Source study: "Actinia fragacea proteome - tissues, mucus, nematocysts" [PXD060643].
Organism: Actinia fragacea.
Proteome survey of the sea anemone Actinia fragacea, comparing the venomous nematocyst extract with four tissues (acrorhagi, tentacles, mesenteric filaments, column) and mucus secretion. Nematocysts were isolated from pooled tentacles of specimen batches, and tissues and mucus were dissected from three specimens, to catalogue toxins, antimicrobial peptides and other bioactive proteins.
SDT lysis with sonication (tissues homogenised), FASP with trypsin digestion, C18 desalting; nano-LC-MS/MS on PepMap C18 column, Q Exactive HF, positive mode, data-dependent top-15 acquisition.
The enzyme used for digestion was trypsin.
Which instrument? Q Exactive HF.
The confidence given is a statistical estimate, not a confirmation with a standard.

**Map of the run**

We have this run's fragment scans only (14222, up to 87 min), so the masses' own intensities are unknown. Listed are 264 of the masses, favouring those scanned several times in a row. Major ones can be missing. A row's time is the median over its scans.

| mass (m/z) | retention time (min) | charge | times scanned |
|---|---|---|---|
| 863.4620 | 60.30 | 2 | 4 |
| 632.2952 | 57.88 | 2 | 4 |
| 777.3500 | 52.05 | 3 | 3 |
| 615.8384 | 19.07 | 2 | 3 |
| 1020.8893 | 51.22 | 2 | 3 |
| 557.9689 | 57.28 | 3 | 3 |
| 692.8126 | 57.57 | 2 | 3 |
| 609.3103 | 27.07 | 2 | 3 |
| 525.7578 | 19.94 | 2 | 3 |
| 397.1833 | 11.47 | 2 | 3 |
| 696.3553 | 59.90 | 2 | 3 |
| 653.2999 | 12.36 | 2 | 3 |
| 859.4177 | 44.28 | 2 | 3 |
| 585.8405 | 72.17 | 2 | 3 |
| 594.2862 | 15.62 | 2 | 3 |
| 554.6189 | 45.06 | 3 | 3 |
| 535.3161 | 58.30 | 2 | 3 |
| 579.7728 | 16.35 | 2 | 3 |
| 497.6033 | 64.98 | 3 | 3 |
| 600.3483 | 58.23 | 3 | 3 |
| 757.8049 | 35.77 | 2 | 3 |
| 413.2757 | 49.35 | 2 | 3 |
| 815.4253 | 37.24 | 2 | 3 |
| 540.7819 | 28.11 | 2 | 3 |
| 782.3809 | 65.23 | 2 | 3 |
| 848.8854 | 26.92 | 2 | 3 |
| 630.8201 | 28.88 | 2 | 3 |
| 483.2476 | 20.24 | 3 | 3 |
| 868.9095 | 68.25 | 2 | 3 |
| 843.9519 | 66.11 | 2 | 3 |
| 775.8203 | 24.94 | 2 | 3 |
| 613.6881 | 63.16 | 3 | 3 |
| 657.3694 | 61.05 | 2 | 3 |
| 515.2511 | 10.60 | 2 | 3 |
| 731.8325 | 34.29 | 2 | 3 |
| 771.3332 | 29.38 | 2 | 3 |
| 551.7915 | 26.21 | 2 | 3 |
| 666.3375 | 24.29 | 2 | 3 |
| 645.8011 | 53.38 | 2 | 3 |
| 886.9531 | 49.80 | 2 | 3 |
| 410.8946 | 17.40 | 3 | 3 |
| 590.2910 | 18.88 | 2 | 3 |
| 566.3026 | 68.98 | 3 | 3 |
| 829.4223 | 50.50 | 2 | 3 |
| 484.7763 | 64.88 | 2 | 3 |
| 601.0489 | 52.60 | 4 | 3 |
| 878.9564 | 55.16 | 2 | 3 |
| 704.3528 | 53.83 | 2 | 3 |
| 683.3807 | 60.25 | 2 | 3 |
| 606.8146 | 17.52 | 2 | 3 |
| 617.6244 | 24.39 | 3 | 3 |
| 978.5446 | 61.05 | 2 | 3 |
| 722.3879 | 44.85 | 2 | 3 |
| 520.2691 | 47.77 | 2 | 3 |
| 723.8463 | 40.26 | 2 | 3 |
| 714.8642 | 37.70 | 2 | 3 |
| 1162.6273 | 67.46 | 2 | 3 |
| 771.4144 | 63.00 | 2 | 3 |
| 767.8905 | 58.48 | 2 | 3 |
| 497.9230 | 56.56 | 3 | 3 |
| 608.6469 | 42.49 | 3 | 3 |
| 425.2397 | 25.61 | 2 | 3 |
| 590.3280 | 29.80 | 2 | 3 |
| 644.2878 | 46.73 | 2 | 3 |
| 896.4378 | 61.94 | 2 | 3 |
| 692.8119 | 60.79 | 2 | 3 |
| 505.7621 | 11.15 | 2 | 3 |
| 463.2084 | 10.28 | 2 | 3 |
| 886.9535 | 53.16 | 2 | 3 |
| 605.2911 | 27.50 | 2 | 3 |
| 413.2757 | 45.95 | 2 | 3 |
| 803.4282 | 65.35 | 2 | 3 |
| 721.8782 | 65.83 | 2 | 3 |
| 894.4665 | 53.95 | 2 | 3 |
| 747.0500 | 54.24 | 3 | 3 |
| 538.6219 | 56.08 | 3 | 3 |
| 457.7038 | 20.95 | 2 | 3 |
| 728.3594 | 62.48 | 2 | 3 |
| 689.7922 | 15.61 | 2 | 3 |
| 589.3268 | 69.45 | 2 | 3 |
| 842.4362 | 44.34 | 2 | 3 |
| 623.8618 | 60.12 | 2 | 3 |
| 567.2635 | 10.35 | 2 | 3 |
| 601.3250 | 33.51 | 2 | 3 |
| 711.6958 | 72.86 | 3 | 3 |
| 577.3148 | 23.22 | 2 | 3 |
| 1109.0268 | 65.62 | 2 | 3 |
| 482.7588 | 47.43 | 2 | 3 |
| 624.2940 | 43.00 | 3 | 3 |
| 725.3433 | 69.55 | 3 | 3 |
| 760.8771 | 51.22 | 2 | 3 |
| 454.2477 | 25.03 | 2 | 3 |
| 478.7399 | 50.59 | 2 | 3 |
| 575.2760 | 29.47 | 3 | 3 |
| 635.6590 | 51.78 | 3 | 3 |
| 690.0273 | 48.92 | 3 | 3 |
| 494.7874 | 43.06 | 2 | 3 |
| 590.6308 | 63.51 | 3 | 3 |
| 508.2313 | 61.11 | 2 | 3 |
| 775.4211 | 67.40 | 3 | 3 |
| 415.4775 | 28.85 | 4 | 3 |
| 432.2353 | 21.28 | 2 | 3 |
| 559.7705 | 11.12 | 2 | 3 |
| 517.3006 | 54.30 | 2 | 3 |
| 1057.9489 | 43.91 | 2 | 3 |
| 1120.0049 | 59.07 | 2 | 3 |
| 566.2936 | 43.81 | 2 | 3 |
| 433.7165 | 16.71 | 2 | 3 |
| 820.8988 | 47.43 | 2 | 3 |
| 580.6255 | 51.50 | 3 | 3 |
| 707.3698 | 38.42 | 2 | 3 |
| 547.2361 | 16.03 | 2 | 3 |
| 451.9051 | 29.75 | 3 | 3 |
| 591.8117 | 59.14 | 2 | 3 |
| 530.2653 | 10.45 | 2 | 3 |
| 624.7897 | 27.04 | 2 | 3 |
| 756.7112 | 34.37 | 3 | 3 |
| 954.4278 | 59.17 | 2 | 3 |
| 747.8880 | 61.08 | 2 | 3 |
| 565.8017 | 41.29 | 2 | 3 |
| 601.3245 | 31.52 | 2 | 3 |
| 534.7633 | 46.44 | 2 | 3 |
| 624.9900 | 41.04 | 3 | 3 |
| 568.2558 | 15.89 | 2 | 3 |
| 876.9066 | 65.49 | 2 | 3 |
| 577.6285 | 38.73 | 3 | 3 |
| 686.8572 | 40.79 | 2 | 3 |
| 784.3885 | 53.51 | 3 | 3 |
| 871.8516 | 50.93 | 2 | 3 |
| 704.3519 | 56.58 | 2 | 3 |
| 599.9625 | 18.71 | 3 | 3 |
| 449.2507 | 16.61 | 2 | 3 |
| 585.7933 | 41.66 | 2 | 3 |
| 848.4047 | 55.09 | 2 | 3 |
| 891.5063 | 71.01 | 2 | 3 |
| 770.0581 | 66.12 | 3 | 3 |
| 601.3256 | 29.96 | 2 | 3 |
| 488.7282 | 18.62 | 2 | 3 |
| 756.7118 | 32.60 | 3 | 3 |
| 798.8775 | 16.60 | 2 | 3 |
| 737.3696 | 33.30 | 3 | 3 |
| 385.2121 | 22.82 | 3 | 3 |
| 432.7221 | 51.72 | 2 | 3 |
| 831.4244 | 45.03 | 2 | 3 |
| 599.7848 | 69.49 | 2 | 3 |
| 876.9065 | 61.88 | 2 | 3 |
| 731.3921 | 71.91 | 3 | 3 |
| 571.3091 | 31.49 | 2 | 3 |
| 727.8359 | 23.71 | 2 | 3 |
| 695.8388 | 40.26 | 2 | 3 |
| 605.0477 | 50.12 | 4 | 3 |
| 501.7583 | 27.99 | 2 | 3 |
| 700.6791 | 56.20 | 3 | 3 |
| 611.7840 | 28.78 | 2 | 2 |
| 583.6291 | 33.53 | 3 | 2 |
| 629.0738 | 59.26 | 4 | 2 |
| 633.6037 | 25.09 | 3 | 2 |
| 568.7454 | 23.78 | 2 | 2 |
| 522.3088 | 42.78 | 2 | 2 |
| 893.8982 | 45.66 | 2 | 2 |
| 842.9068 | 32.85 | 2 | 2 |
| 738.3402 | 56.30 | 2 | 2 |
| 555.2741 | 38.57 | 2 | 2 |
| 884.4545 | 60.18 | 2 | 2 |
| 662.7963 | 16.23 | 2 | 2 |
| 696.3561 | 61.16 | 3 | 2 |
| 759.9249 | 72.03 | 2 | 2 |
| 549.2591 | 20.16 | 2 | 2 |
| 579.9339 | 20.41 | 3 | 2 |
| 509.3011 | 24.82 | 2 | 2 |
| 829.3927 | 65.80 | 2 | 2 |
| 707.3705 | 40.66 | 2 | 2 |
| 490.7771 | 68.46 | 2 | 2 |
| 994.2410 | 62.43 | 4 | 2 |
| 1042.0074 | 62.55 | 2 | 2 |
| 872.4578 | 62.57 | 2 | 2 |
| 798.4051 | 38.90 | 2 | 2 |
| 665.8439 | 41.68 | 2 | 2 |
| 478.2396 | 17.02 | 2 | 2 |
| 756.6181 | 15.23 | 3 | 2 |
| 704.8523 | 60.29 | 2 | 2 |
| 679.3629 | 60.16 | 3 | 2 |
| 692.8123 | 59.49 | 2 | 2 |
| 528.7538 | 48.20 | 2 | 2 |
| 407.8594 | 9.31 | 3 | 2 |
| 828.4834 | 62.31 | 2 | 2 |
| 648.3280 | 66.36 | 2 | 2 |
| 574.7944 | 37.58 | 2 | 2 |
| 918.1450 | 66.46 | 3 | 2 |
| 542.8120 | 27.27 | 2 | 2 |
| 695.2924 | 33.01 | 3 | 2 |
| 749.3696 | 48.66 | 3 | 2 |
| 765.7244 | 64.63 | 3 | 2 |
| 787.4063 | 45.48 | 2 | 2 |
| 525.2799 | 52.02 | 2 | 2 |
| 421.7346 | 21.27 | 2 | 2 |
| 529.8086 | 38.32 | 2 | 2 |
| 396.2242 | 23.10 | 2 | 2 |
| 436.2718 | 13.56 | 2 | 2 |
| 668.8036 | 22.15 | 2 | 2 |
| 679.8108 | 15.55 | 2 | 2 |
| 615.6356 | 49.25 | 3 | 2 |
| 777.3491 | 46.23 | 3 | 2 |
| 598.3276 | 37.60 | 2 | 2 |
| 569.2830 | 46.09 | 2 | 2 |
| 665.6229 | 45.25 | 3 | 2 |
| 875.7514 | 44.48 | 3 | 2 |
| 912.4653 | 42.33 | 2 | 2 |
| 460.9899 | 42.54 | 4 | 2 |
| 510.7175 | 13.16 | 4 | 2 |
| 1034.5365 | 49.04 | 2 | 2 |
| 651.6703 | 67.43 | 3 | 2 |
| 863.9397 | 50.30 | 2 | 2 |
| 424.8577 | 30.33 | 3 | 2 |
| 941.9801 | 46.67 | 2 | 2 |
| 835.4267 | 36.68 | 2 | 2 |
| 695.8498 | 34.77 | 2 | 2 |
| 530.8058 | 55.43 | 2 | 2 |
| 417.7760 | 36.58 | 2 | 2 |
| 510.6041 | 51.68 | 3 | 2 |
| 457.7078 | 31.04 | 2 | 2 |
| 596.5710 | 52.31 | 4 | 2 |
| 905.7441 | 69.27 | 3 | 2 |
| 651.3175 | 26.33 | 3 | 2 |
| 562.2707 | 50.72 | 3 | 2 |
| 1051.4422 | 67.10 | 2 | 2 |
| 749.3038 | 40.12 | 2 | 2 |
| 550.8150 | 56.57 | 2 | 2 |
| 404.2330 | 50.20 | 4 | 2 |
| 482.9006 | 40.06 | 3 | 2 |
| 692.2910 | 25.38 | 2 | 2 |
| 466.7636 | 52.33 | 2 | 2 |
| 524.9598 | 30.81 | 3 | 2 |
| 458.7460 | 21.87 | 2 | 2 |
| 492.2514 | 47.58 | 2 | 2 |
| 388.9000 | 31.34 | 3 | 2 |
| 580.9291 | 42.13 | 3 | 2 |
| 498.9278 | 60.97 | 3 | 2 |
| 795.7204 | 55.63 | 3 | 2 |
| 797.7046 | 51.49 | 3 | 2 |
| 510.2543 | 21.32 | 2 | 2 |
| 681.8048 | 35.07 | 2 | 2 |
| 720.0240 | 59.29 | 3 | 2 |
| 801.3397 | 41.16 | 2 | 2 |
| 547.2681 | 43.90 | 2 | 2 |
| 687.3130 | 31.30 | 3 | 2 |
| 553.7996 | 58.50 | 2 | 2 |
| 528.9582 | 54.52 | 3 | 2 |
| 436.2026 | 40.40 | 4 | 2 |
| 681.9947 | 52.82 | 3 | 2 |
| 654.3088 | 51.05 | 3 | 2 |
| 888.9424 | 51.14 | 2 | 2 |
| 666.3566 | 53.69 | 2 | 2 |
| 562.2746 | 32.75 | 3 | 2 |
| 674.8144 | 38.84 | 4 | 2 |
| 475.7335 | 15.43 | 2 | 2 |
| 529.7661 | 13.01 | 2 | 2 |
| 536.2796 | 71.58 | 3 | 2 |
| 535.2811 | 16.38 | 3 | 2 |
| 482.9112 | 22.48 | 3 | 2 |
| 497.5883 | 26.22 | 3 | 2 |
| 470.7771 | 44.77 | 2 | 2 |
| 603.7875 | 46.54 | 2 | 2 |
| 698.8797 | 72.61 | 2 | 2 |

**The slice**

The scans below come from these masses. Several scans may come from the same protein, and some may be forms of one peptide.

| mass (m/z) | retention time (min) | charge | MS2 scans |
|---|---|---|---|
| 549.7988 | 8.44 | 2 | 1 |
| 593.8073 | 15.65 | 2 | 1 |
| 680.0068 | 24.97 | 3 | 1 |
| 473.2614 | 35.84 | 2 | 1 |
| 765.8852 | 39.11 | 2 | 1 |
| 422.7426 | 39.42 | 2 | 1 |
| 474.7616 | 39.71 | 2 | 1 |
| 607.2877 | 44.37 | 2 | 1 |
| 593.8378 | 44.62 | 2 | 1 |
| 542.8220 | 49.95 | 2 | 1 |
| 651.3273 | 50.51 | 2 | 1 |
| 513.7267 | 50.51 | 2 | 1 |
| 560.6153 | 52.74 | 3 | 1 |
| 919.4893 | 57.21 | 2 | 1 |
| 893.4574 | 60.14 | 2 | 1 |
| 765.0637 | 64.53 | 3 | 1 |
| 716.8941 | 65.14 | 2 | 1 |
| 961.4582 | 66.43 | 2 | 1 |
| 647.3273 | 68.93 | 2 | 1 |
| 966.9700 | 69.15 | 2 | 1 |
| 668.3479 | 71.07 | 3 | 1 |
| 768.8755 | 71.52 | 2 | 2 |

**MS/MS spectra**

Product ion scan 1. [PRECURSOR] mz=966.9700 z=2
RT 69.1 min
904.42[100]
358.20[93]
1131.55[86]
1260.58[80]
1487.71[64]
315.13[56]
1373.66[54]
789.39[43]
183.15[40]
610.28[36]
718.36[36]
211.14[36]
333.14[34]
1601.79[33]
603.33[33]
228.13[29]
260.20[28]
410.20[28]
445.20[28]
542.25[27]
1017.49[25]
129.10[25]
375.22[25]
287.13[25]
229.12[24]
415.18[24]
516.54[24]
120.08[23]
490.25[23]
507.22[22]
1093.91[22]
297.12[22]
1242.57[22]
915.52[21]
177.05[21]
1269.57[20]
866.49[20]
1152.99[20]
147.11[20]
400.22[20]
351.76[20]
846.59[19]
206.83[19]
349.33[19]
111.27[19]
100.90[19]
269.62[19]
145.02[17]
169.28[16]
Explained peaks: {"147.11": "y1 +K", "260.20": "y2 +I", "375.22": "y3 +D", "490.25": "y4 +D", "603.33": "y5 +L", "718.36": "y6 +D", "789.39": "y7 +A", "904.42": "y8 +D", "1017.49": "y9 +I", "1131.55": "y10 +N", "1260.58": "y11 +E", "1373.66": "y12 +L", "1487.71": "y13 +N", "333.14": "b4", "129.10": "y1-H2O", "358.20": "y3-NH3", "1242.57": "y11-H2O", "315.13": "b4-H2O", "542.25": "b6-H2O", "228.13": "internal LN", "229.12": "internal ID", "415.18": "internal IDAD"}
Best match: SSGTLNLENIDADLDDIK, near certain
Protein: Nesprin-1-like (LOC116308019, A0A6P8J3K3, Actinia tenebrosa)

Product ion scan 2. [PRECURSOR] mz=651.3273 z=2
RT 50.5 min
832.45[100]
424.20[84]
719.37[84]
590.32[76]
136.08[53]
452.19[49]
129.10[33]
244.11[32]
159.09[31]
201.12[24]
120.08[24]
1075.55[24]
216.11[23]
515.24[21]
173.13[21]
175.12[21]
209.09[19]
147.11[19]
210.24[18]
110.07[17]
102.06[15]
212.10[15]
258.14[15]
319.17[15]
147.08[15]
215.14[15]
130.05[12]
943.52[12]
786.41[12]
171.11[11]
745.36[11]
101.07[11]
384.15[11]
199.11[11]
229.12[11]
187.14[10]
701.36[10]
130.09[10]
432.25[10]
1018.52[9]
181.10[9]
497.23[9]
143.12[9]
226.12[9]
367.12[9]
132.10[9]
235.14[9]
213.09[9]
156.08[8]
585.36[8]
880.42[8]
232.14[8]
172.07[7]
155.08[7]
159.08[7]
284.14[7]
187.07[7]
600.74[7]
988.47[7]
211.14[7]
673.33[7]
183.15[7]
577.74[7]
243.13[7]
Explained peaks: {"175.12": "y1 +R", "232.14": "y2 +G", "319.17": "y3 +S", "432.25": "y4 +I", "590.32": "y6 +GT", "719.37": "y7 +E", "832.45": "y8 +L", "1018.52": "y9 +W", "1075.55": "y10 +G", "701.36": "y7-H2O", "209.09": "b2-H2O", "452.19": "b4-H2O", "102.06": "a1", "199.11": "a2", "155.08": "internal PG", "159.08": "internal GT", "173.13": "internal IS-CO", "187.07": "internal EG", "187.14": "internal TI-CO", "201.12": "internal IS", "215.14": "internal TI", "216.11": "internal GW-CO", "243.13": "internal LE", "244.11": "internal GW", "258.14": "internal ISG", "159.09": "imm(W)"}
Best match: EPGWLEGTISGR, near certain
Protein: Rho GTPase-activating protein 26-like (LOC116296252, A0A6P8HXH7, Actinia tenebrosa)

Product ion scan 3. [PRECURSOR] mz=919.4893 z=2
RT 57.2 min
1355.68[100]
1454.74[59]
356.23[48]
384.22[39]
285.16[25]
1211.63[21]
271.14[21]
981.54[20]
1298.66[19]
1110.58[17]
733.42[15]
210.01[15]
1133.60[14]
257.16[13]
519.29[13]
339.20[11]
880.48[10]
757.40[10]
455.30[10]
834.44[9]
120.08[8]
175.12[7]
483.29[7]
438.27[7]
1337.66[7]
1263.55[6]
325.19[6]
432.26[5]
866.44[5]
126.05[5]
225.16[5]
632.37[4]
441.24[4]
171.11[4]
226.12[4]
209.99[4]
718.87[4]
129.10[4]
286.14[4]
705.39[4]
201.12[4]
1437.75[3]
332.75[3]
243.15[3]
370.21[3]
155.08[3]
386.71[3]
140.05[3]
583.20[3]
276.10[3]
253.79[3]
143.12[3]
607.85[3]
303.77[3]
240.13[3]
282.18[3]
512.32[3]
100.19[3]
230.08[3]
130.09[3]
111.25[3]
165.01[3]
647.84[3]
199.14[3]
Explained peaks: {"175.12": "y1 +R", "432.26": "y4 +GVT", "519.29": "y5 +S", "632.37": "y6 +I", "733.42": "y7 +T", "880.48": "y8 +F", "981.54": "y9 +T", "1110.58": "y10 +E", "1211.63": "y11 +T", "1298.66": "y12 +S", "1355.68": "y13 +G", "1454.74": "y14 +V", "271.14": "b4", "384.22": "b5 +I", "483.29": "b6 +V", "1337.66": "y13-H2O", "718.87": "y14-H2O++", "129.10": "a2", "243.15": "a4", "356.23": "a5", "455.30": "a6", "143.12": "internal GI-CO", "171.11": "internal GI", "201.12": "internal IS", "285.16": "internal GGGI", "120.08": "imm(F)"}
Best match: VGGGIVGSTETFTISGVTR, near certain
Protein: Hemicentin-1-like (LOC116308725, A0A6P8J4T8, Actinia tenebrosa)

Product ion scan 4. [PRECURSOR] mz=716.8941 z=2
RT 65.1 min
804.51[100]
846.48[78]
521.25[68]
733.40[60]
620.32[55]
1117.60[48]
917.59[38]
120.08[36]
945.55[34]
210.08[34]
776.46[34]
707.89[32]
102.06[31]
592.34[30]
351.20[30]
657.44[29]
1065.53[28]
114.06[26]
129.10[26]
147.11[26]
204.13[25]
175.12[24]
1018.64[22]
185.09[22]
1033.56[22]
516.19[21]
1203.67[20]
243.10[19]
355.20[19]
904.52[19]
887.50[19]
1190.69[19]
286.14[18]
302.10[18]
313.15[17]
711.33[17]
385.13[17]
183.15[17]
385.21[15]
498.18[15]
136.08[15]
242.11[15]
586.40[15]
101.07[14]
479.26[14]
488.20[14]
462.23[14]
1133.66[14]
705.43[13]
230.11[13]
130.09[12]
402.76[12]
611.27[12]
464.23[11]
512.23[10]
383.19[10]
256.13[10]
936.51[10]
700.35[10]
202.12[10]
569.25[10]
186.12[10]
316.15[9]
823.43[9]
Explained peaks: {"147.11": "y1 +K", "204.13": "y2 +G", "351.20": "y3 +F", "479.26": "y4 +Q", "592.34": "y5 +L", "705.43": "y6 +L", "776.46": "y7 +A", "904.52": "y8 +Q", "1033.56": "y9 +E", "1203.67": "y11 +GL", "230.11": "b2 +QT", "129.10": "y1-H2O", "130.09": "y1-NH3", "186.12": "y2-H2O", "462.23": "y4-NH3", "887.50": "y8-NH3", "383.19": "b4-NH3", "512.23": "b5-NH3", "711.33": "b7-NH3", "823.43": "b8-H2O", "936.51": "b9-H2O", "101.07": "a1", "202.12": "a2", "707.89": "precursor-H2O++", "102.06": "imm(E)", "120.08": "imm(F)"}
Best match: QTGLEQALLQFGK, near certain
Protein: Nesprin-1-like (LOC116308019, A0A6P8J3K3, Actinia tenebrosa)
Looks chimeric with: SDIGDVLLVGGMTR (2+, m/z 716.88): y1 175.12, b3 316.15, y4 464.23, b5 488.20, y5 521.25, y6 620.32, b7 700.35, y7 733.40, y8 846.48, y9 945.55, y11 1117.60

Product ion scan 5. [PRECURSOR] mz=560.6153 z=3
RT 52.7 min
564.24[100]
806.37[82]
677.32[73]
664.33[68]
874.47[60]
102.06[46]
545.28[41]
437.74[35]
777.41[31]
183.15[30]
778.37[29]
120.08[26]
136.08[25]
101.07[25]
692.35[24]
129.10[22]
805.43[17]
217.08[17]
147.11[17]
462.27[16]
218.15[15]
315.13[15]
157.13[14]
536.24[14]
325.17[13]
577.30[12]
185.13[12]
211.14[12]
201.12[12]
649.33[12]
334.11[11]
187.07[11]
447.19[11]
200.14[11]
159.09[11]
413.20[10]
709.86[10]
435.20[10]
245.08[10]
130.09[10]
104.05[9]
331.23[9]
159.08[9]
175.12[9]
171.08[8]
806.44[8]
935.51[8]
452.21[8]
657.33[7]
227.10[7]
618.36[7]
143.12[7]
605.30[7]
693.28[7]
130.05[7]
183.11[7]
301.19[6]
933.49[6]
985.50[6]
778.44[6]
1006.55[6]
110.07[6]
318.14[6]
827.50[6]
Explained peaks: {"147.11": "y1 +K", "218.15": "y2 +A", "331.23": "y3 +L", "462.27": "y4 +M", "577.30": "y5 +D", "664.33": "y6 +S", "777.41": "y7 +L", "874.47": "y8 +P", "437.74": "y8++", "435.20": "b3 +YRD", "564.24": "b4 +E", "677.32": "b5 +I", "806.37": "b6 +E", "452.21": "b7++ +P", "129.10": "y1-H2O", "130.09": "y1-NH3", "200.14": "y2-H2O", "201.12": "y2-NH3", "985.50": "y9-H2O", "536.24": "a4", "649.33": "a5", "778.37": "a6", "157.13": "internal LA-CO", "183.15": "internal PL-CO", "185.13": "internal LA", "211.14": "internal PL", "217.08": "internal DE-CO", "227.10": "internal EP", "245.08": "internal DE", "334.11": "internal SDM", "413.20": "internal PLSD", "447.19": "internal LSDM", "657.33": "internal PLSDML", "102.06": "imm(E)", "104.05": "imm(M)", "136.08": "imm(Y)"}
Best match: YRDEIEPLSDMLAK, near certain
Protein: Nesprin-1-like (LOC116308019, A0A6P8J3K3, Actinia tenebrosa)

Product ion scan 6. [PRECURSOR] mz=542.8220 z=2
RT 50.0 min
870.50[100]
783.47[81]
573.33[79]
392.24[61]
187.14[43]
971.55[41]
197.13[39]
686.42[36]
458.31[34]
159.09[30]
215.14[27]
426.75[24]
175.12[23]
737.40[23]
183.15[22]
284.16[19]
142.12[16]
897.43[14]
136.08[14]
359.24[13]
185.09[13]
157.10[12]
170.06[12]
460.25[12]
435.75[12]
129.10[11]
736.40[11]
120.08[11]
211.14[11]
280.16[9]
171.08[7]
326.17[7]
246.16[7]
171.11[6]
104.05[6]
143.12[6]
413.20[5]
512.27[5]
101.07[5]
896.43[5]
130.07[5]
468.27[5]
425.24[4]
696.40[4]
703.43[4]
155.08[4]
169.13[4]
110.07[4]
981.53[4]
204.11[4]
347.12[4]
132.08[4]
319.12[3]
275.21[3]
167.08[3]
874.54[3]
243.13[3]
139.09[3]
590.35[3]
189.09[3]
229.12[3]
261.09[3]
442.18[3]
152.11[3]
Explained peaks: {"175.12": "y1 +R", "246.16": "y2 +A", "359.24": "y3 +I", "458.31": "y4 +V", "573.33": "y5 +D", "686.42": "y6 +I", "783.47": "y7 +P", "392.24": "y7++", "870.50": "y8 +S", "435.75": "y8++", "971.55": "y9 +T", "215.14": "b2 +IT", "426.75": "y8-H2O++", "197.13": "b2-H2O", "284.16": "b3-H2O", "187.14": "a2", "157.10": "internal SP-CO", "167.08": "internal SP-H2O", "171.08": "internal TS-H2O", "183.15": "internal PI-CO", "185.09": "internal SP", "189.09": "internal TS", "211.14": "internal PI", "229.12": "internal ID", "326.17": "internal PID", "413.20": "internal SPID", "425.24": "internal PIDV"}
Best match: ITSPIDVIAR, near certain
Protein: Nesprin-1-like (LOC116308019, A0A6P8J3K3, Actinia tenebrosa)

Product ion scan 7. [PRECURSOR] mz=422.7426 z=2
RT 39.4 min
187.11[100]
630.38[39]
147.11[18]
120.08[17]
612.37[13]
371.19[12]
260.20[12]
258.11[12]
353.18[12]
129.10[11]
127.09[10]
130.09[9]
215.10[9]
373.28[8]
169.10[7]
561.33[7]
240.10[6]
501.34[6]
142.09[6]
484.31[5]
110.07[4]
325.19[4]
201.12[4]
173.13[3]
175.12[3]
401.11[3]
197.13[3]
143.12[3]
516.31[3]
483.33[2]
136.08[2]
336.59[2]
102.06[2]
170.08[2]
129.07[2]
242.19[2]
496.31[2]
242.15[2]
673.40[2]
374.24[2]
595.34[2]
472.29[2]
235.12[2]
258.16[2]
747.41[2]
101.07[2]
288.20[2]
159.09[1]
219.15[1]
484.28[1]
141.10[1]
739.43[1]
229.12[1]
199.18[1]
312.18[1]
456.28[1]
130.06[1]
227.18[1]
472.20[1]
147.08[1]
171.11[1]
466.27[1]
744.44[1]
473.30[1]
Explained peaks: {"147.11": "y1 +K", "260.20": "y2 +L", "373.28": "y3 +L", "501.34": "y4 +Q", "630.38": "y5 +E", "215.10": "b2 +DV", "472.20": "b4 +EQ", "129.10": "y1-H2O", "130.09": "y1-NH3", "242.19": "y2-H2O", "483.33": "y4-H2O", "484.31": "y4-NH3", "612.37": "y5-H2O", "187.11": "a2", "199.18": "internal LL-CO", "201.12": "internal VE-CO", "227.18": "internal LL", "229.12": "internal VE", "240.10": "internal EQ-H2O", "242.15": "internal QL", "258.11": "internal EQ", "353.18": "internal EQL-H2O", "371.19": "internal EQL", "484.28": "internal EQLL", "101.07": "imm(Q)", "102.06": "imm(E)"}
Best match: DVEQLLK, near certain
Protein: Nesprin-1-like (LOC116308019, A0A6P8J3K3, Actinia tenebrosa)

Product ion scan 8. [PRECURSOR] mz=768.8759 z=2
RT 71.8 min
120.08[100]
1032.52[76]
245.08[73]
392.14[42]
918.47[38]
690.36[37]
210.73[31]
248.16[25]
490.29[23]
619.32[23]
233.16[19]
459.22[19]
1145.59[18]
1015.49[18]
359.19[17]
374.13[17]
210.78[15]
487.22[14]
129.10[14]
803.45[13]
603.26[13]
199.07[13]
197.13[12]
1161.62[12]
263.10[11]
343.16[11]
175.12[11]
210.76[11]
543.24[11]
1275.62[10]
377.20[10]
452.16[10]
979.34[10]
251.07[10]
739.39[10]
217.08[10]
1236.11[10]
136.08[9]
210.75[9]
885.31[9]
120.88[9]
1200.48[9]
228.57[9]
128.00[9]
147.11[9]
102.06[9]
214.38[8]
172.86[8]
Explained peaks: {"147.11": "y1 +K", "248.16": "y2 +T", "377.20": "y3 +E", "490.29": "y4 +L", "619.32": "y5 +E", "690.36": "y6 +A", "803.45": "y7 +L", "918.47": "y8 +D", "1032.52": "y9 +N", "1145.59": "y10 +I", "245.08": "b2 +ED", "392.14": "b3 +F", "129.10": "y1-H2O", "359.19": "y3-H2O", "1015.49": "y9-NH3", "374.13": "b3-H2O", "487.22": "b4-H2O", "102.06": "a1", "217.08": "a2", "263.10": "internal DF", "343.16": "internal IND", "120.08": "imm(F)"}
Best match: EDFINDLAELETK, near certain
Protein: Nesprin-1-like (LOC116308019, A0A6P8J3K3, Actinia tenebrosa)

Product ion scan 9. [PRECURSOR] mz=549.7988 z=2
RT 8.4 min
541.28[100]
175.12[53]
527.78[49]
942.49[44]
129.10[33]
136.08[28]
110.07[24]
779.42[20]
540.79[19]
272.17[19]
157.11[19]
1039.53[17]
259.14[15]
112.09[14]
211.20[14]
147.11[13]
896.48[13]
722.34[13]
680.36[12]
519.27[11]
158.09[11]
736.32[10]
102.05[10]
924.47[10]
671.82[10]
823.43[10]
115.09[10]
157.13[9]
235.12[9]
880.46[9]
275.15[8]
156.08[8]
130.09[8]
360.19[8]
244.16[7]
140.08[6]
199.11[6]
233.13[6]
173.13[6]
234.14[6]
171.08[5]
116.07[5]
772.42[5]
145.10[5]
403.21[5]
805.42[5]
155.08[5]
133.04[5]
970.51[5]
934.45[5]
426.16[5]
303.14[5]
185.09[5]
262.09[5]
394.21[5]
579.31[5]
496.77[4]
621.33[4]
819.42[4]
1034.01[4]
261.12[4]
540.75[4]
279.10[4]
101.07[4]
Explained peaks: {"175.12": "y1 +R", "579.31": "y5", "680.36": "y6 +T", "779.42": "y7 +V", "942.49": "y8 +Y", "621.33": "b5", "823.43": "b7 +TT", "924.47": "b8 +T", "157.11": "y1-H2O", "158.09": "y1-NH3", "259.14": "y2-NH3", "360.19": "y3-NH3", "303.14": "b2-NH3", "805.42": "b7-H2O", "403.21": "b7-H2O++", "896.48": "a8", "540.79": "precursor-H2O++", "541.28": "precursor-NH3++", "112.09": "imm(R-NH3)", "136.08": "imm(Y)"}
Best match: RYVTTTTTR, near certain
Protein: Nesprin-1-like (LOC116308019, A0A6P8J3K3, Actinia tenebrosa)

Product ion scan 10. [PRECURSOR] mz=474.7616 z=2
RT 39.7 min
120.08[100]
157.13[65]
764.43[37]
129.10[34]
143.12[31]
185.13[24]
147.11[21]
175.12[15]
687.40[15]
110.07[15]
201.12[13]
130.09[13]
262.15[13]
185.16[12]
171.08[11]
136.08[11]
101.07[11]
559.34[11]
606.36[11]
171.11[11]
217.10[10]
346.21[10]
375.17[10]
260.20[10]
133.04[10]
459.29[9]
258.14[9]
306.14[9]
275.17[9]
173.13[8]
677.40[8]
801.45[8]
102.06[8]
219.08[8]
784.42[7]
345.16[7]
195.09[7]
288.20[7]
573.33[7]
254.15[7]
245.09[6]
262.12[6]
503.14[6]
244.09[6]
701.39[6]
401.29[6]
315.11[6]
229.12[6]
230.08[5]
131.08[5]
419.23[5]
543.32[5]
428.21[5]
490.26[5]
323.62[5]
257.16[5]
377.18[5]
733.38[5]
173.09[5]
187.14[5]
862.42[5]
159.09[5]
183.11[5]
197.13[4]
Explained peaks: {"147.11": "y1 +K", "260.20": "y2 +L", "559.34": "y5 +ADL", "687.40": "y7 +GA", "801.45": "y8 +N", "262.12": "b2 +FN", "129.10": "y1-H2O", "130.09": "y1-NH3", "784.42": "y8-NH3", "245.09": "b2-NH3", "120.08": "imm(F)"}
Best match: FNGAADLLK, near certain
Protein: Nesprin-1-like (LOC116308019, A0A6P8J3K3, Actinia tenebrosa)

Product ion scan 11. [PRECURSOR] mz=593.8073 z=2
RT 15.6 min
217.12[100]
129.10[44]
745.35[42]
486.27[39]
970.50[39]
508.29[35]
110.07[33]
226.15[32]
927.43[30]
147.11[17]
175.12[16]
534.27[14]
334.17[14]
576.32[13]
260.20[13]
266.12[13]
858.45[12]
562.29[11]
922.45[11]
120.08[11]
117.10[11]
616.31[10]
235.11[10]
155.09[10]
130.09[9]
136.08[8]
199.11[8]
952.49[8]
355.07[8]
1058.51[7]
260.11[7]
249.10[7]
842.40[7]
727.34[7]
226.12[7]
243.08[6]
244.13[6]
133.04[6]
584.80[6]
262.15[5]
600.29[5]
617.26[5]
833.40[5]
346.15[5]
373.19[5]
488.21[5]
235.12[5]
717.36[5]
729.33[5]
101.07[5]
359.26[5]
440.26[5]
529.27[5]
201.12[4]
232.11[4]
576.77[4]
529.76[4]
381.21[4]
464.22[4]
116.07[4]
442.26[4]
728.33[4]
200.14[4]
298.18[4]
Explained peaks: {"217.12": "y2 +PT", "442.26": "y4 +PK", "833.40": "y7 +FDE", "1058.51": "y9 +PQ", "529.76": "y9++", "226.15": "b2 +KP", "616.31": "b5 +QFD", "745.35": "b6 +E", "842.40": "b7 +P", "970.50": "b8 +K", "199.11": "y2-H2O", "727.34": "b6-H2O", "728.33": "b6-NH3", "952.49": "b8-H2O", "717.36": "a6", "584.80": "precursor-H2O++", "373.19": "internal PQF", "488.21": "internal PQFD", "617.26": "internal PQFDE", "101.07": "imm(Q)", "120.08": "imm(F)"}
Best match: KPQFDEPKPT, near certain
Protein: Nesprin-1-like (LOC116308019, A0A6P8J3K3, Actinia tenebrosa)

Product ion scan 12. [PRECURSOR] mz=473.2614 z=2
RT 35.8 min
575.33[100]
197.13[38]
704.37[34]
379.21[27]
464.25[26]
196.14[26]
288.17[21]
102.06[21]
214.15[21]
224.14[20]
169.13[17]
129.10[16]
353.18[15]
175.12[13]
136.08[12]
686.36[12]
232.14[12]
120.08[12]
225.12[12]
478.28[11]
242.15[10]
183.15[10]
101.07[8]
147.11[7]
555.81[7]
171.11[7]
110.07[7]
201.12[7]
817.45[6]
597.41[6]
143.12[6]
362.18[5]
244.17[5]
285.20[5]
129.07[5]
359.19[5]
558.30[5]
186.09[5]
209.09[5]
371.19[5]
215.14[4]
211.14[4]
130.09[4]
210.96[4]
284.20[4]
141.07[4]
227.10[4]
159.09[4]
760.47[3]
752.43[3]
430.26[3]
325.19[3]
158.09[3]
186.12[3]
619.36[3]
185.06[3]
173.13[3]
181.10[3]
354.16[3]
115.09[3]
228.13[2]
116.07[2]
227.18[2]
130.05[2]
Explained peaks: {"175.12": "y1 +R", "232.14": "y2 +G", "379.21": "y3 +F", "478.28": "y4 +V", "575.33": "y5 +P", "288.17": "y5++", "704.37": "y6 +E", "817.45": "y7 +L", "242.15": "b2 +QL", "371.19": "b3 +E", "158.09": "y1-NH3", "362.18": "y3-NH3", "558.30": "y5-NH3", "686.36": "y6-H2O", "224.14": "b2-H2O", "225.12": "b2-NH3", "353.18": "b3-H2O", "354.16": "b3-NH3", "101.07": "a1", "214.15": "a2", "464.25": "precursor-H2O++", "169.13": "internal PV-CO", "197.13": "internal PV", "209.09": "internal EP-H2O", "227.10": "internal EP", "102.06": "imm(E)", "120.08": "imm(F)"}
Best match: QLEPVFGR, near certain
Protein: Nesprin-1-like (LOC116308019, A0A6P8J3K3, Actinia tenebrosa)

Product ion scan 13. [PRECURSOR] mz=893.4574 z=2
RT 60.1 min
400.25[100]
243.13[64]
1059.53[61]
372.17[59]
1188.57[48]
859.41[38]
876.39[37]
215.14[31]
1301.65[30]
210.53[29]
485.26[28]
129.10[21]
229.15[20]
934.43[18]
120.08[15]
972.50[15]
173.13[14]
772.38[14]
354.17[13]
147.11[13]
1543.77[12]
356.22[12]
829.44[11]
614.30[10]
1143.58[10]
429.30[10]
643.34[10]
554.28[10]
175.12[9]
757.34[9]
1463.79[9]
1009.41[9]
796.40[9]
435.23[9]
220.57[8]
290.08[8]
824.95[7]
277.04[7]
Explained peaks: {"147.11": "y1 +K", "400.25": "y4 +PGV", "643.34": "y6 +QD", "772.38": "y7 +E", "859.41": "y8 +S", "972.50": "y9 +L", "1059.53": "y10 +S", "1188.57": "y11 +E", "1301.65": "y12 +L", "1543.77": "y14 +EL", "243.13": "b2 +IE", "372.17": "b3 +E", "485.26": "b4 +L", "1143.58": "b10", "129.10": "y1-H2O", "229.15": "y2-NH3", "354.17": "b3-H2O", "796.40": "b7-H2O", "215.14": "a2", "356.22": "internal ELL"}
Best match: IEELLESLSEQDPGVK, near certain
Protein: Nesprin-1-like (LOC116308019, A0A6P8J3K3, Actinia tenebrosa)

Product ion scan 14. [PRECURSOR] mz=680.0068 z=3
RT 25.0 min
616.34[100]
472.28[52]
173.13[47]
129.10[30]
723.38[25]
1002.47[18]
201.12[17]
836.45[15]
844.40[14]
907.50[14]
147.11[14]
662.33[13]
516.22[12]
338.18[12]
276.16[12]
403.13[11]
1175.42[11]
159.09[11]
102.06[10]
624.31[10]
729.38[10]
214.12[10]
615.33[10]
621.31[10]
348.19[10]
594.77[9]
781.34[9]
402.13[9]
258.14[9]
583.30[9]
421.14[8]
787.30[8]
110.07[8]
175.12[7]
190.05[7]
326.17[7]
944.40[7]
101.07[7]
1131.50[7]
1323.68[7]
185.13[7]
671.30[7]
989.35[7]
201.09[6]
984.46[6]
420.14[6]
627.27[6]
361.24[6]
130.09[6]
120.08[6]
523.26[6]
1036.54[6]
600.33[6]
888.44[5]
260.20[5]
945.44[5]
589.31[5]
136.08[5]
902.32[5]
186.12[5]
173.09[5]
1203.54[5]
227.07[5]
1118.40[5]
Explained peaks: {"147.11": "y1 +K", "276.16": "y2 +E", "472.28": "y4 +PV", "600.33": "y5 +Q", "729.38": "y6 +E", "844.40": "y7 +D", "945.44": "y8 +T", "1002.47": "y9 +G", "1131.50": "y10 +E", "201.12": "b2 +TV", "624.31": "b6", "723.38": "b7 +V", "836.45": "b8 +L", "907.50": "b9 +A", "1036.54": "b10 +E", "129.10": "y1-H2O", "130.09": "y1-NH3", "258.14": "y2-H2O", "583.30": "y5-NH3", "984.46": "y9-H2O", "173.13": "a2", "173.09": "internal AE-CO", "185.13": "internal LA", "201.09": "internal AE", "326.17": "internal PVE", "101.07": "imm(Q)", "102.06": "imm(E)", "110.07": "imm(H)"}
Best match: TVTQHGVLAEGTDEQPVEK, near certain
Protein: Nesprin-1-like (LOC116308019, A0A6P8J3K3, Actinia tenebrosa)

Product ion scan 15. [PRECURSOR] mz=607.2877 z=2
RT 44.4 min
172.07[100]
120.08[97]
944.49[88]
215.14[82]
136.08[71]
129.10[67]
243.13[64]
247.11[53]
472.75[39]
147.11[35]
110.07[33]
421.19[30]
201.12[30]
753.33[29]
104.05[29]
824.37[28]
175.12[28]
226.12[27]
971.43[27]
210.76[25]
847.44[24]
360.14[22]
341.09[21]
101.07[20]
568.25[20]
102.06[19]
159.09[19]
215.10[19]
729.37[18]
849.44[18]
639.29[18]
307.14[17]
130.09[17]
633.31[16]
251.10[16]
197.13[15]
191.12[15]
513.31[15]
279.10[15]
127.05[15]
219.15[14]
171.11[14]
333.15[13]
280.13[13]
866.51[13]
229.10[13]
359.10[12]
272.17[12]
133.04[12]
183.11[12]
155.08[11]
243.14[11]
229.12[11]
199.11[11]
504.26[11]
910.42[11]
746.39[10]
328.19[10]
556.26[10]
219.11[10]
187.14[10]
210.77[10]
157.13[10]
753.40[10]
Explained peaks: nothing assigned
Best match: no peptide assigned

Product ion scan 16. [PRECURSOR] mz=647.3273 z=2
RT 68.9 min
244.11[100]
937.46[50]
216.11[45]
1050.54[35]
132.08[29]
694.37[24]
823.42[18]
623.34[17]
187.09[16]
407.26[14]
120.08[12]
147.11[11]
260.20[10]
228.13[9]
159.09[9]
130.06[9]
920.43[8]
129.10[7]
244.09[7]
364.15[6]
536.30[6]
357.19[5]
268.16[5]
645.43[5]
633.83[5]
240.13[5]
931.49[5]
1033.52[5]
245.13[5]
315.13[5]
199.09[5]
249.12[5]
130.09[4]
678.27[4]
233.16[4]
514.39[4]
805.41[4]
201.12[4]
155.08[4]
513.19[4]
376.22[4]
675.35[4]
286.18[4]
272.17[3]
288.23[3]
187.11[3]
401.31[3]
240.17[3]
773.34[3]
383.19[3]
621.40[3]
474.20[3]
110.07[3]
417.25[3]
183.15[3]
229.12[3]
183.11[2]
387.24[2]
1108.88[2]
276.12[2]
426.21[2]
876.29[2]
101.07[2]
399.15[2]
Explained peaks: {"147.11": "y1 +K", "260.20": "y2 +L", "407.26": "y3 +F", "536.30": "y4 +E", "623.34": "y5 +S", "694.37": "y6 +A", "823.42": "y7 +E", "937.46": "y8 +N", "1050.54": "y9 +L", "244.11": "b2 +GW", "357.19": "b3 +L", "129.10": "y1-H2O", "130.09": "y1-NH3", "805.41": "y7-H2O", "920.43": "y8-NH3", "1033.52": "y9-NH3", "216.11": "a2", "228.13": "internal LN", "244.09": "internal NE", "315.13": "internal NEA", "364.15": "internal SEF", "120.08": "imm(F)", "159.09": "imm(W)"}
Best match: GWLNEASEFLK, near certain
Protein: Nesprin-1-like (LOC116308019, A0A6P8J3K3, Actinia tenebrosa)

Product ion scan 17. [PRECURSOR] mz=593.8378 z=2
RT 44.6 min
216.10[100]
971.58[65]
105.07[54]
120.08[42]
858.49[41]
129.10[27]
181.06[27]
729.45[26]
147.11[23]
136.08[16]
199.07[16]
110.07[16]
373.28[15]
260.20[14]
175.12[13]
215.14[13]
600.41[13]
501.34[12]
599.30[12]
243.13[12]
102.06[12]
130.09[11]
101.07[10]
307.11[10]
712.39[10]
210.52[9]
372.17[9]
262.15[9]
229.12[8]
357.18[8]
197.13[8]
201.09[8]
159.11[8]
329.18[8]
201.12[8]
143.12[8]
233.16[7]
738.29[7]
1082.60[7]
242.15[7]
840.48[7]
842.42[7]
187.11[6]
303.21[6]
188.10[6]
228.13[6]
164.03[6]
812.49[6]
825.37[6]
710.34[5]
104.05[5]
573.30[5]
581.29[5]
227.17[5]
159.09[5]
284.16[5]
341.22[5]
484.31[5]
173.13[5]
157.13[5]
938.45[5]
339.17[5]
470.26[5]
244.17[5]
Explained peaks: {"147.11": "y1 +K", "260.20": "y2 +L", "373.28": "y3 +L", "501.34": "y4 +Q", "600.41": "y5 +V", "729.45": "y6 +E", "858.49": "y7 +E", "971.58": "y8 +L", "216.10": "b2 +SQ", "329.18": "b3 +L", "129.10": "y1-H2O", "130.09": "y1-NH3", "484.31": "y4-NH3", "840.48": "y7-H2O", "1082.60": "y9-NH3", "199.07": "b2-NH3", "188.10": "a2", "201.12": "internal EV-CO", "215.14": "internal LE-CO", "227.17": "internal LL", "228.13": "internal VQ", "229.12": "internal EV", "242.15": "internal QL", "243.13": "internal LE", "339.17": "internal EVQ-H2O", "341.22": "internal VQL", "357.18": "internal EVQ", "372.17": "internal LEE", "470.26": "internal EVQL", "101.07": "imm(Q)", "102.06": "imm(E)"}
Best match: SQLEEVQLLK, near certain
Protein: Nesprin-1-like (LOC116308019, A0A6P8J3K3, Actinia tenebrosa)

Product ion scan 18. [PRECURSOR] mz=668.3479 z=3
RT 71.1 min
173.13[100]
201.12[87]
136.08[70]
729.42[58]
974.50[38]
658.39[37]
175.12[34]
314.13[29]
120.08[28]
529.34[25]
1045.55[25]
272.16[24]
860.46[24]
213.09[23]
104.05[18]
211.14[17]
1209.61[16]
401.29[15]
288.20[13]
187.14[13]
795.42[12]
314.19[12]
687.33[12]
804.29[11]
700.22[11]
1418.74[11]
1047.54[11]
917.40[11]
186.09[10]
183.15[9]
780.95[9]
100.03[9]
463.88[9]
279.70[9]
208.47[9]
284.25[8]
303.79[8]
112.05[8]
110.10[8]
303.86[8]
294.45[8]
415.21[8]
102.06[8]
Explained peaks: {"175.12": "y1 +R", "288.20": "y2 +I", "401.29": "y3 +I", "529.34": "y4 +Q", "658.39": "y5 +E", "729.42": "y6 +A", "860.46": "y7 +M", "974.50": "y8 +N", "1045.55": "y9 +A", "1418.74": "y12 +PLY", "201.12": "b2 +SI", "272.16": "b3 +A", "795.42": "b8", "173.13": "a2", "183.15": "internal PL-CO", "186.09": "internal AN", "211.14": "internal PL", "213.09": "internal PD", "314.13": "internal PDT", "687.33": "internal PDTPLY", "102.06": "imm(E)", "104.05": "imm(M)", "136.08": "imm(Y)"}
Best match: SIAPDTPLYANMAEQIIR, near certain
Protein: Muscle, skeletal receptor tyrosine protein kinase-like isoform X1 (LOC116299835, A0A6P8IEM5, Actinia tenebrosa)

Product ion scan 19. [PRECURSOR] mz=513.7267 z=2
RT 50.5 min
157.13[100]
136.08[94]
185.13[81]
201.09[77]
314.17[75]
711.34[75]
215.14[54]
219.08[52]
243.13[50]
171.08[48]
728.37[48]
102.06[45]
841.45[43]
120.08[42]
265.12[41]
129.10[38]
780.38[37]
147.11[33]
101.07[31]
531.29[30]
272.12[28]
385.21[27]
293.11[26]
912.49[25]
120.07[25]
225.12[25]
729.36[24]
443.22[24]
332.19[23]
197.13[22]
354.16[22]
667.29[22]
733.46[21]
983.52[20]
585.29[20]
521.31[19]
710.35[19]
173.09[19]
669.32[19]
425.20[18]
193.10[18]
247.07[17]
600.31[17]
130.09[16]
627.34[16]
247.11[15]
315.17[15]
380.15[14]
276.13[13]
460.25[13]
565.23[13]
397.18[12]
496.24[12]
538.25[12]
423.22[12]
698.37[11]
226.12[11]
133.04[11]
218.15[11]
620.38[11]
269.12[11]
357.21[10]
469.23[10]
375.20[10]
Explained peaks: {"147.11": "y1 +K", "423.22": "y3 +FE", "538.25": "y4 +D", "667.29": "y5 +E", "780.38": "y6 +L", "247.07": "b2 +DM", "129.10": "y1-H2O", "130.09": "y1-NH3", "219.08": "a2", "102.06": "imm(E)", "120.08": "imm(F)"}
Best match: DMLEDFEK, very likely
Protein: Nesprin-1-like (LOC116308019, A0A6P8J3K3, Actinia tenebrosa)

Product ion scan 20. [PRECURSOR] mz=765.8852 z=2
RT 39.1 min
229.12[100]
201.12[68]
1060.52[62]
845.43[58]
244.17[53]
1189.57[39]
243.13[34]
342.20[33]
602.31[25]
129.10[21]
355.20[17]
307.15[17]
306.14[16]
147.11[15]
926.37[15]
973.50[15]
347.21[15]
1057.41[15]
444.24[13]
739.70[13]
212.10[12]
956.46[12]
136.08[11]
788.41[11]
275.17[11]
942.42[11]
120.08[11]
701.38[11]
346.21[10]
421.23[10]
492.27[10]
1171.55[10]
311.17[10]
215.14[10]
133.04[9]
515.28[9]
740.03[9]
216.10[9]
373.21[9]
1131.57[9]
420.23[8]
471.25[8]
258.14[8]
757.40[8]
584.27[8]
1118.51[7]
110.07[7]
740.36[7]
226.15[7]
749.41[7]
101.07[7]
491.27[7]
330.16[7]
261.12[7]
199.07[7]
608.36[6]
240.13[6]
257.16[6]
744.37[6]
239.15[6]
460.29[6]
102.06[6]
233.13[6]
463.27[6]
Explained peaks: {"147.11": "y1 +K", "244.17": "y2 +P", "373.21": "y3 +E", "444.24": "y4 +A", "515.28": "y5 +A", "602.31": "y6 +S", "701.38": "y7 +V", "788.41": "y8 +S", "845.43": "y9 +G", "973.50": "y10 +Q", "1060.52": "y11 +S", "1189.57": "y12 +E", "229.12": "b2 +DL", "342.20": "b3 +L", "471.25": "b4 +E", "129.10": "y1-H2O", "226.15": "y2-H2O", "355.20": "y3-H2O", "956.46": "y10-NH3", "1171.55": "y12-H2O", "201.12": "a2", "215.14": "internal LE-CO", "216.10": "internal SQ", "240.13": "internal VSA-H2O", "243.13": "internal LE", "258.14": "internal VSA", "330.16": "internal LES", "101.07": "imm(Q)", "102.06": "imm(E)"}
Best match: DLLESQGSVSAAEPK, near certain
Protein: Nesprin-1-like (LOC116308019, A0A6P8J3K3, Actinia tenebrosa)

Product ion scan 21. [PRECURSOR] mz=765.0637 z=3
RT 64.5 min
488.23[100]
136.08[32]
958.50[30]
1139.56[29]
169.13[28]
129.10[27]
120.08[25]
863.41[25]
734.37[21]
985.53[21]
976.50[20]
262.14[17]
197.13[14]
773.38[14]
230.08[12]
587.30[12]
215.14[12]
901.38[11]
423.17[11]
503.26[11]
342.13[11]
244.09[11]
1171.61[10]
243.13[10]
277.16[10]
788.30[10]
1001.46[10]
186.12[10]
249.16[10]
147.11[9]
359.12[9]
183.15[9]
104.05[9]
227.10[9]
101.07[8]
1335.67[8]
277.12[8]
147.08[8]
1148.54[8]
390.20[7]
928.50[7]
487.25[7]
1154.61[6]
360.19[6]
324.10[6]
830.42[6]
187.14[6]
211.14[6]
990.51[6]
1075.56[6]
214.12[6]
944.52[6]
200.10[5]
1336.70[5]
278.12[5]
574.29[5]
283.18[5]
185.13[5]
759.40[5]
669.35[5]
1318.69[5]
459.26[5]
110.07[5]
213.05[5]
Explained peaks: {"147.11": "y1 +K", "262.14": "y2 +D", "488.23": "y4 +PE", "587.30": "y5 +V", "734.37": "y6 +F", "863.41": "y7 +E", "976.50": "y8 +L", "1139.56": "y9 +Y", "1335.67": "y11 +PV", "186.12": "b2 +GK", "283.18": "b3 +P", "759.40": "b7", "958.50": "b9 +AQ", "1154.61": "b11 +PV", "129.10": "y1-H2O", "169.13": "internal PV-CO", "183.15": "internal PI-CO", "197.13": "internal PV", "200.10": "internal AQ", "211.14": "internal PI", "215.14": "internal LE-CO", "227.10": "internal PE", "243.13": "internal LE", "249.16": "internal YL-CO", "277.12": "internal FE", "277.16": "internal YL", "342.13": "internal PED", "360.19": "internal PVY", "390.20": "internal IFE", "487.25": "internal PIFE", "574.29": "internal PIFES", "101.07": "imm(Q)", "120.08": "imm(F)", "136.08": "imm(Y)"}
Best match: GKPIFESAQPVYLEFVPEDK, near certain
Protein: Nesprin-1-like (LOC116308019, A0A6P8J3K3, Actinia tenebrosa)

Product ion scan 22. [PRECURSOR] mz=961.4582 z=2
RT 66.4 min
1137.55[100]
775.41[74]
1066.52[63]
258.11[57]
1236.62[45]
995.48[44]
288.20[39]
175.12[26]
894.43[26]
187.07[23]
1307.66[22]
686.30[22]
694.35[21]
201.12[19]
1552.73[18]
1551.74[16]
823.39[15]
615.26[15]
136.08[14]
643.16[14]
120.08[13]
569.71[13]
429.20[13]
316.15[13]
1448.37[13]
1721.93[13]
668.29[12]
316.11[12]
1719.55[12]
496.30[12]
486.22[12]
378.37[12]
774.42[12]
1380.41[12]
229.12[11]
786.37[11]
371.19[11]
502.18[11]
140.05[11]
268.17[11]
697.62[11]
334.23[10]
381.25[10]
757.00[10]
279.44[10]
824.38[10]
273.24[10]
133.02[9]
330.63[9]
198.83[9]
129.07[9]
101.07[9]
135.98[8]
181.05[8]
Explained peaks: {"175.12": "y1 +R", "288.20": "y2 +L", "694.35": "y5 +YQD", "823.39": "y6 +E", "894.43": "y7 +A", "995.48": "y8 +T", "1066.52": "y9 +A", "1137.55": "y10 +A", "1236.62": "y11 +V", "1307.66": "y12 +A", "1551.74": "y14 +DE", "187.07": "b2 +DA", "258.11": "b3 +A", "371.19": "b4 +L", "486.22": "b5 +D", "615.26": "b6 +E", "686.30": "b7 +A", "668.29": "b7-H2O", "201.12": "internal LD-CO", "229.12": "internal LD", "316.11": "internal DEA", "429.20": "internal ALDE", "101.07": "imm(Q)", "136.08": "imm(Y)", "1552.73": "y14 isotope"}
Best match: DAALDEAVAATAEYQDLR, near certain
Protein: Nesprin-1-like (LOC116308019, A0A6P8J3K3, Actinia tenebrosa)

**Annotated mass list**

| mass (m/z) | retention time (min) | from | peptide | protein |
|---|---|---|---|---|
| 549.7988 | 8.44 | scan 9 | RYVTTTTTR | Nesprin-1-like (A0A6P8J3K3) |
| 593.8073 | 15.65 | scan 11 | KPQFDEPKPT | Nesprin-1-like (A0A6P8J3K3) |
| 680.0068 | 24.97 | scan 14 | TVTQHGVLAEGTDEQPVEK | Nesprin-1-like (A0A6P8J3K3) |
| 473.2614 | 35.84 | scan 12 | QLEPVFGR | Nesprin-1-like (A0A6P8J3K3) |
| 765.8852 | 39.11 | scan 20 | DLLESQGSVSAAEPK | Nesprin-1-like (A0A6P8J3K3) |
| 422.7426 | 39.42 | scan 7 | DVEQLLK | Nesprin-1-like (A0A6P8J3K3) |
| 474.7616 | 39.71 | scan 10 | FNGAADLLK | Nesprin-1-like (A0A6P8J3K3) |
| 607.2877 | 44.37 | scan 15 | unknown | - |
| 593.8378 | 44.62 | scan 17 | SQLEEVQLLK | Nesprin-1-like (A0A6P8J3K3) |
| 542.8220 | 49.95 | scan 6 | ITSPIDVIAR | Nesprin-1-like (A0A6P8J3K3) |
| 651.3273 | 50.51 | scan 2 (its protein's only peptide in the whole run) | EPGWLEGTISGR | Rho GTPase-activating protein 26-like (A0A6P8HXH7) (rests on one peptide) |
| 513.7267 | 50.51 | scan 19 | DMLEDFEK | Nesprin-1-like (A0A6P8J3K3) |
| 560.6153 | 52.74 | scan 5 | YRDEIEPLSDMLAK | Nesprin-1-like (A0A6P8J3K3) |
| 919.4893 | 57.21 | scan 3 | VGGGIVGSTETFTISGVTR | Hemicentin-1-like (A0A6P8J4T8) |
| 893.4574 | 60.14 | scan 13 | IEELLESLSEQDPGVK | Nesprin-1-like (A0A6P8J3K3) |
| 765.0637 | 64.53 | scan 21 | GKPIFESAQPVYLEFVPEDK | Nesprin-1-like (A0A6P8J3K3) |
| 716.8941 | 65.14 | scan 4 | QTGLEQALLQFGK | Nesprin-1-like (A0A6P8J3K3) |
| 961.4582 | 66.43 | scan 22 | DAALDEAVAATAEYQDLR | Nesprin-1-like (A0A6P8J3K3) |
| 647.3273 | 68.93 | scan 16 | GWLNEASEFLK | Nesprin-1-like (A0A6P8J3K3) |
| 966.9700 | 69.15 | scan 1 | SSGTLNLENIDADLDDIK | Nesprin-1-like (A0A6P8J3K3) |
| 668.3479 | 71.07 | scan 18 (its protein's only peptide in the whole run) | SIAPDTPLYANMAEQIIR | Muscle, skeletal receptor tyrosine protein kinase-like isoform X1 (A0A6P8IEM5) (rests on one peptide) |
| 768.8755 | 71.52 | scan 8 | EDFINDLAELETK | Nesprin-1-like (A0A6P8J3K3) |

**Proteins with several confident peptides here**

- Scans 1, 4, 5, 6, 7, 8, 9, 10, 11, 12, 13, 14, 16, 17, 19, 20, 21 and 22: 18 peptides of Nesprin-1-like (LOC116308019, A0A6P8J3K3, Actinia tenebrosa). These scans cover residues 1025-1031, 1107-1124, 2616-2644, 2653-2672, 2918-2926, 7800-7812, 8722-8729, 8930-8945, 9036-9045, 9526-9535, 9664-9677, 10532-10549, 10692-10699, 10965-10977, 10994-11008, 11970-11980 and 12180-12188 of its 13081 residues.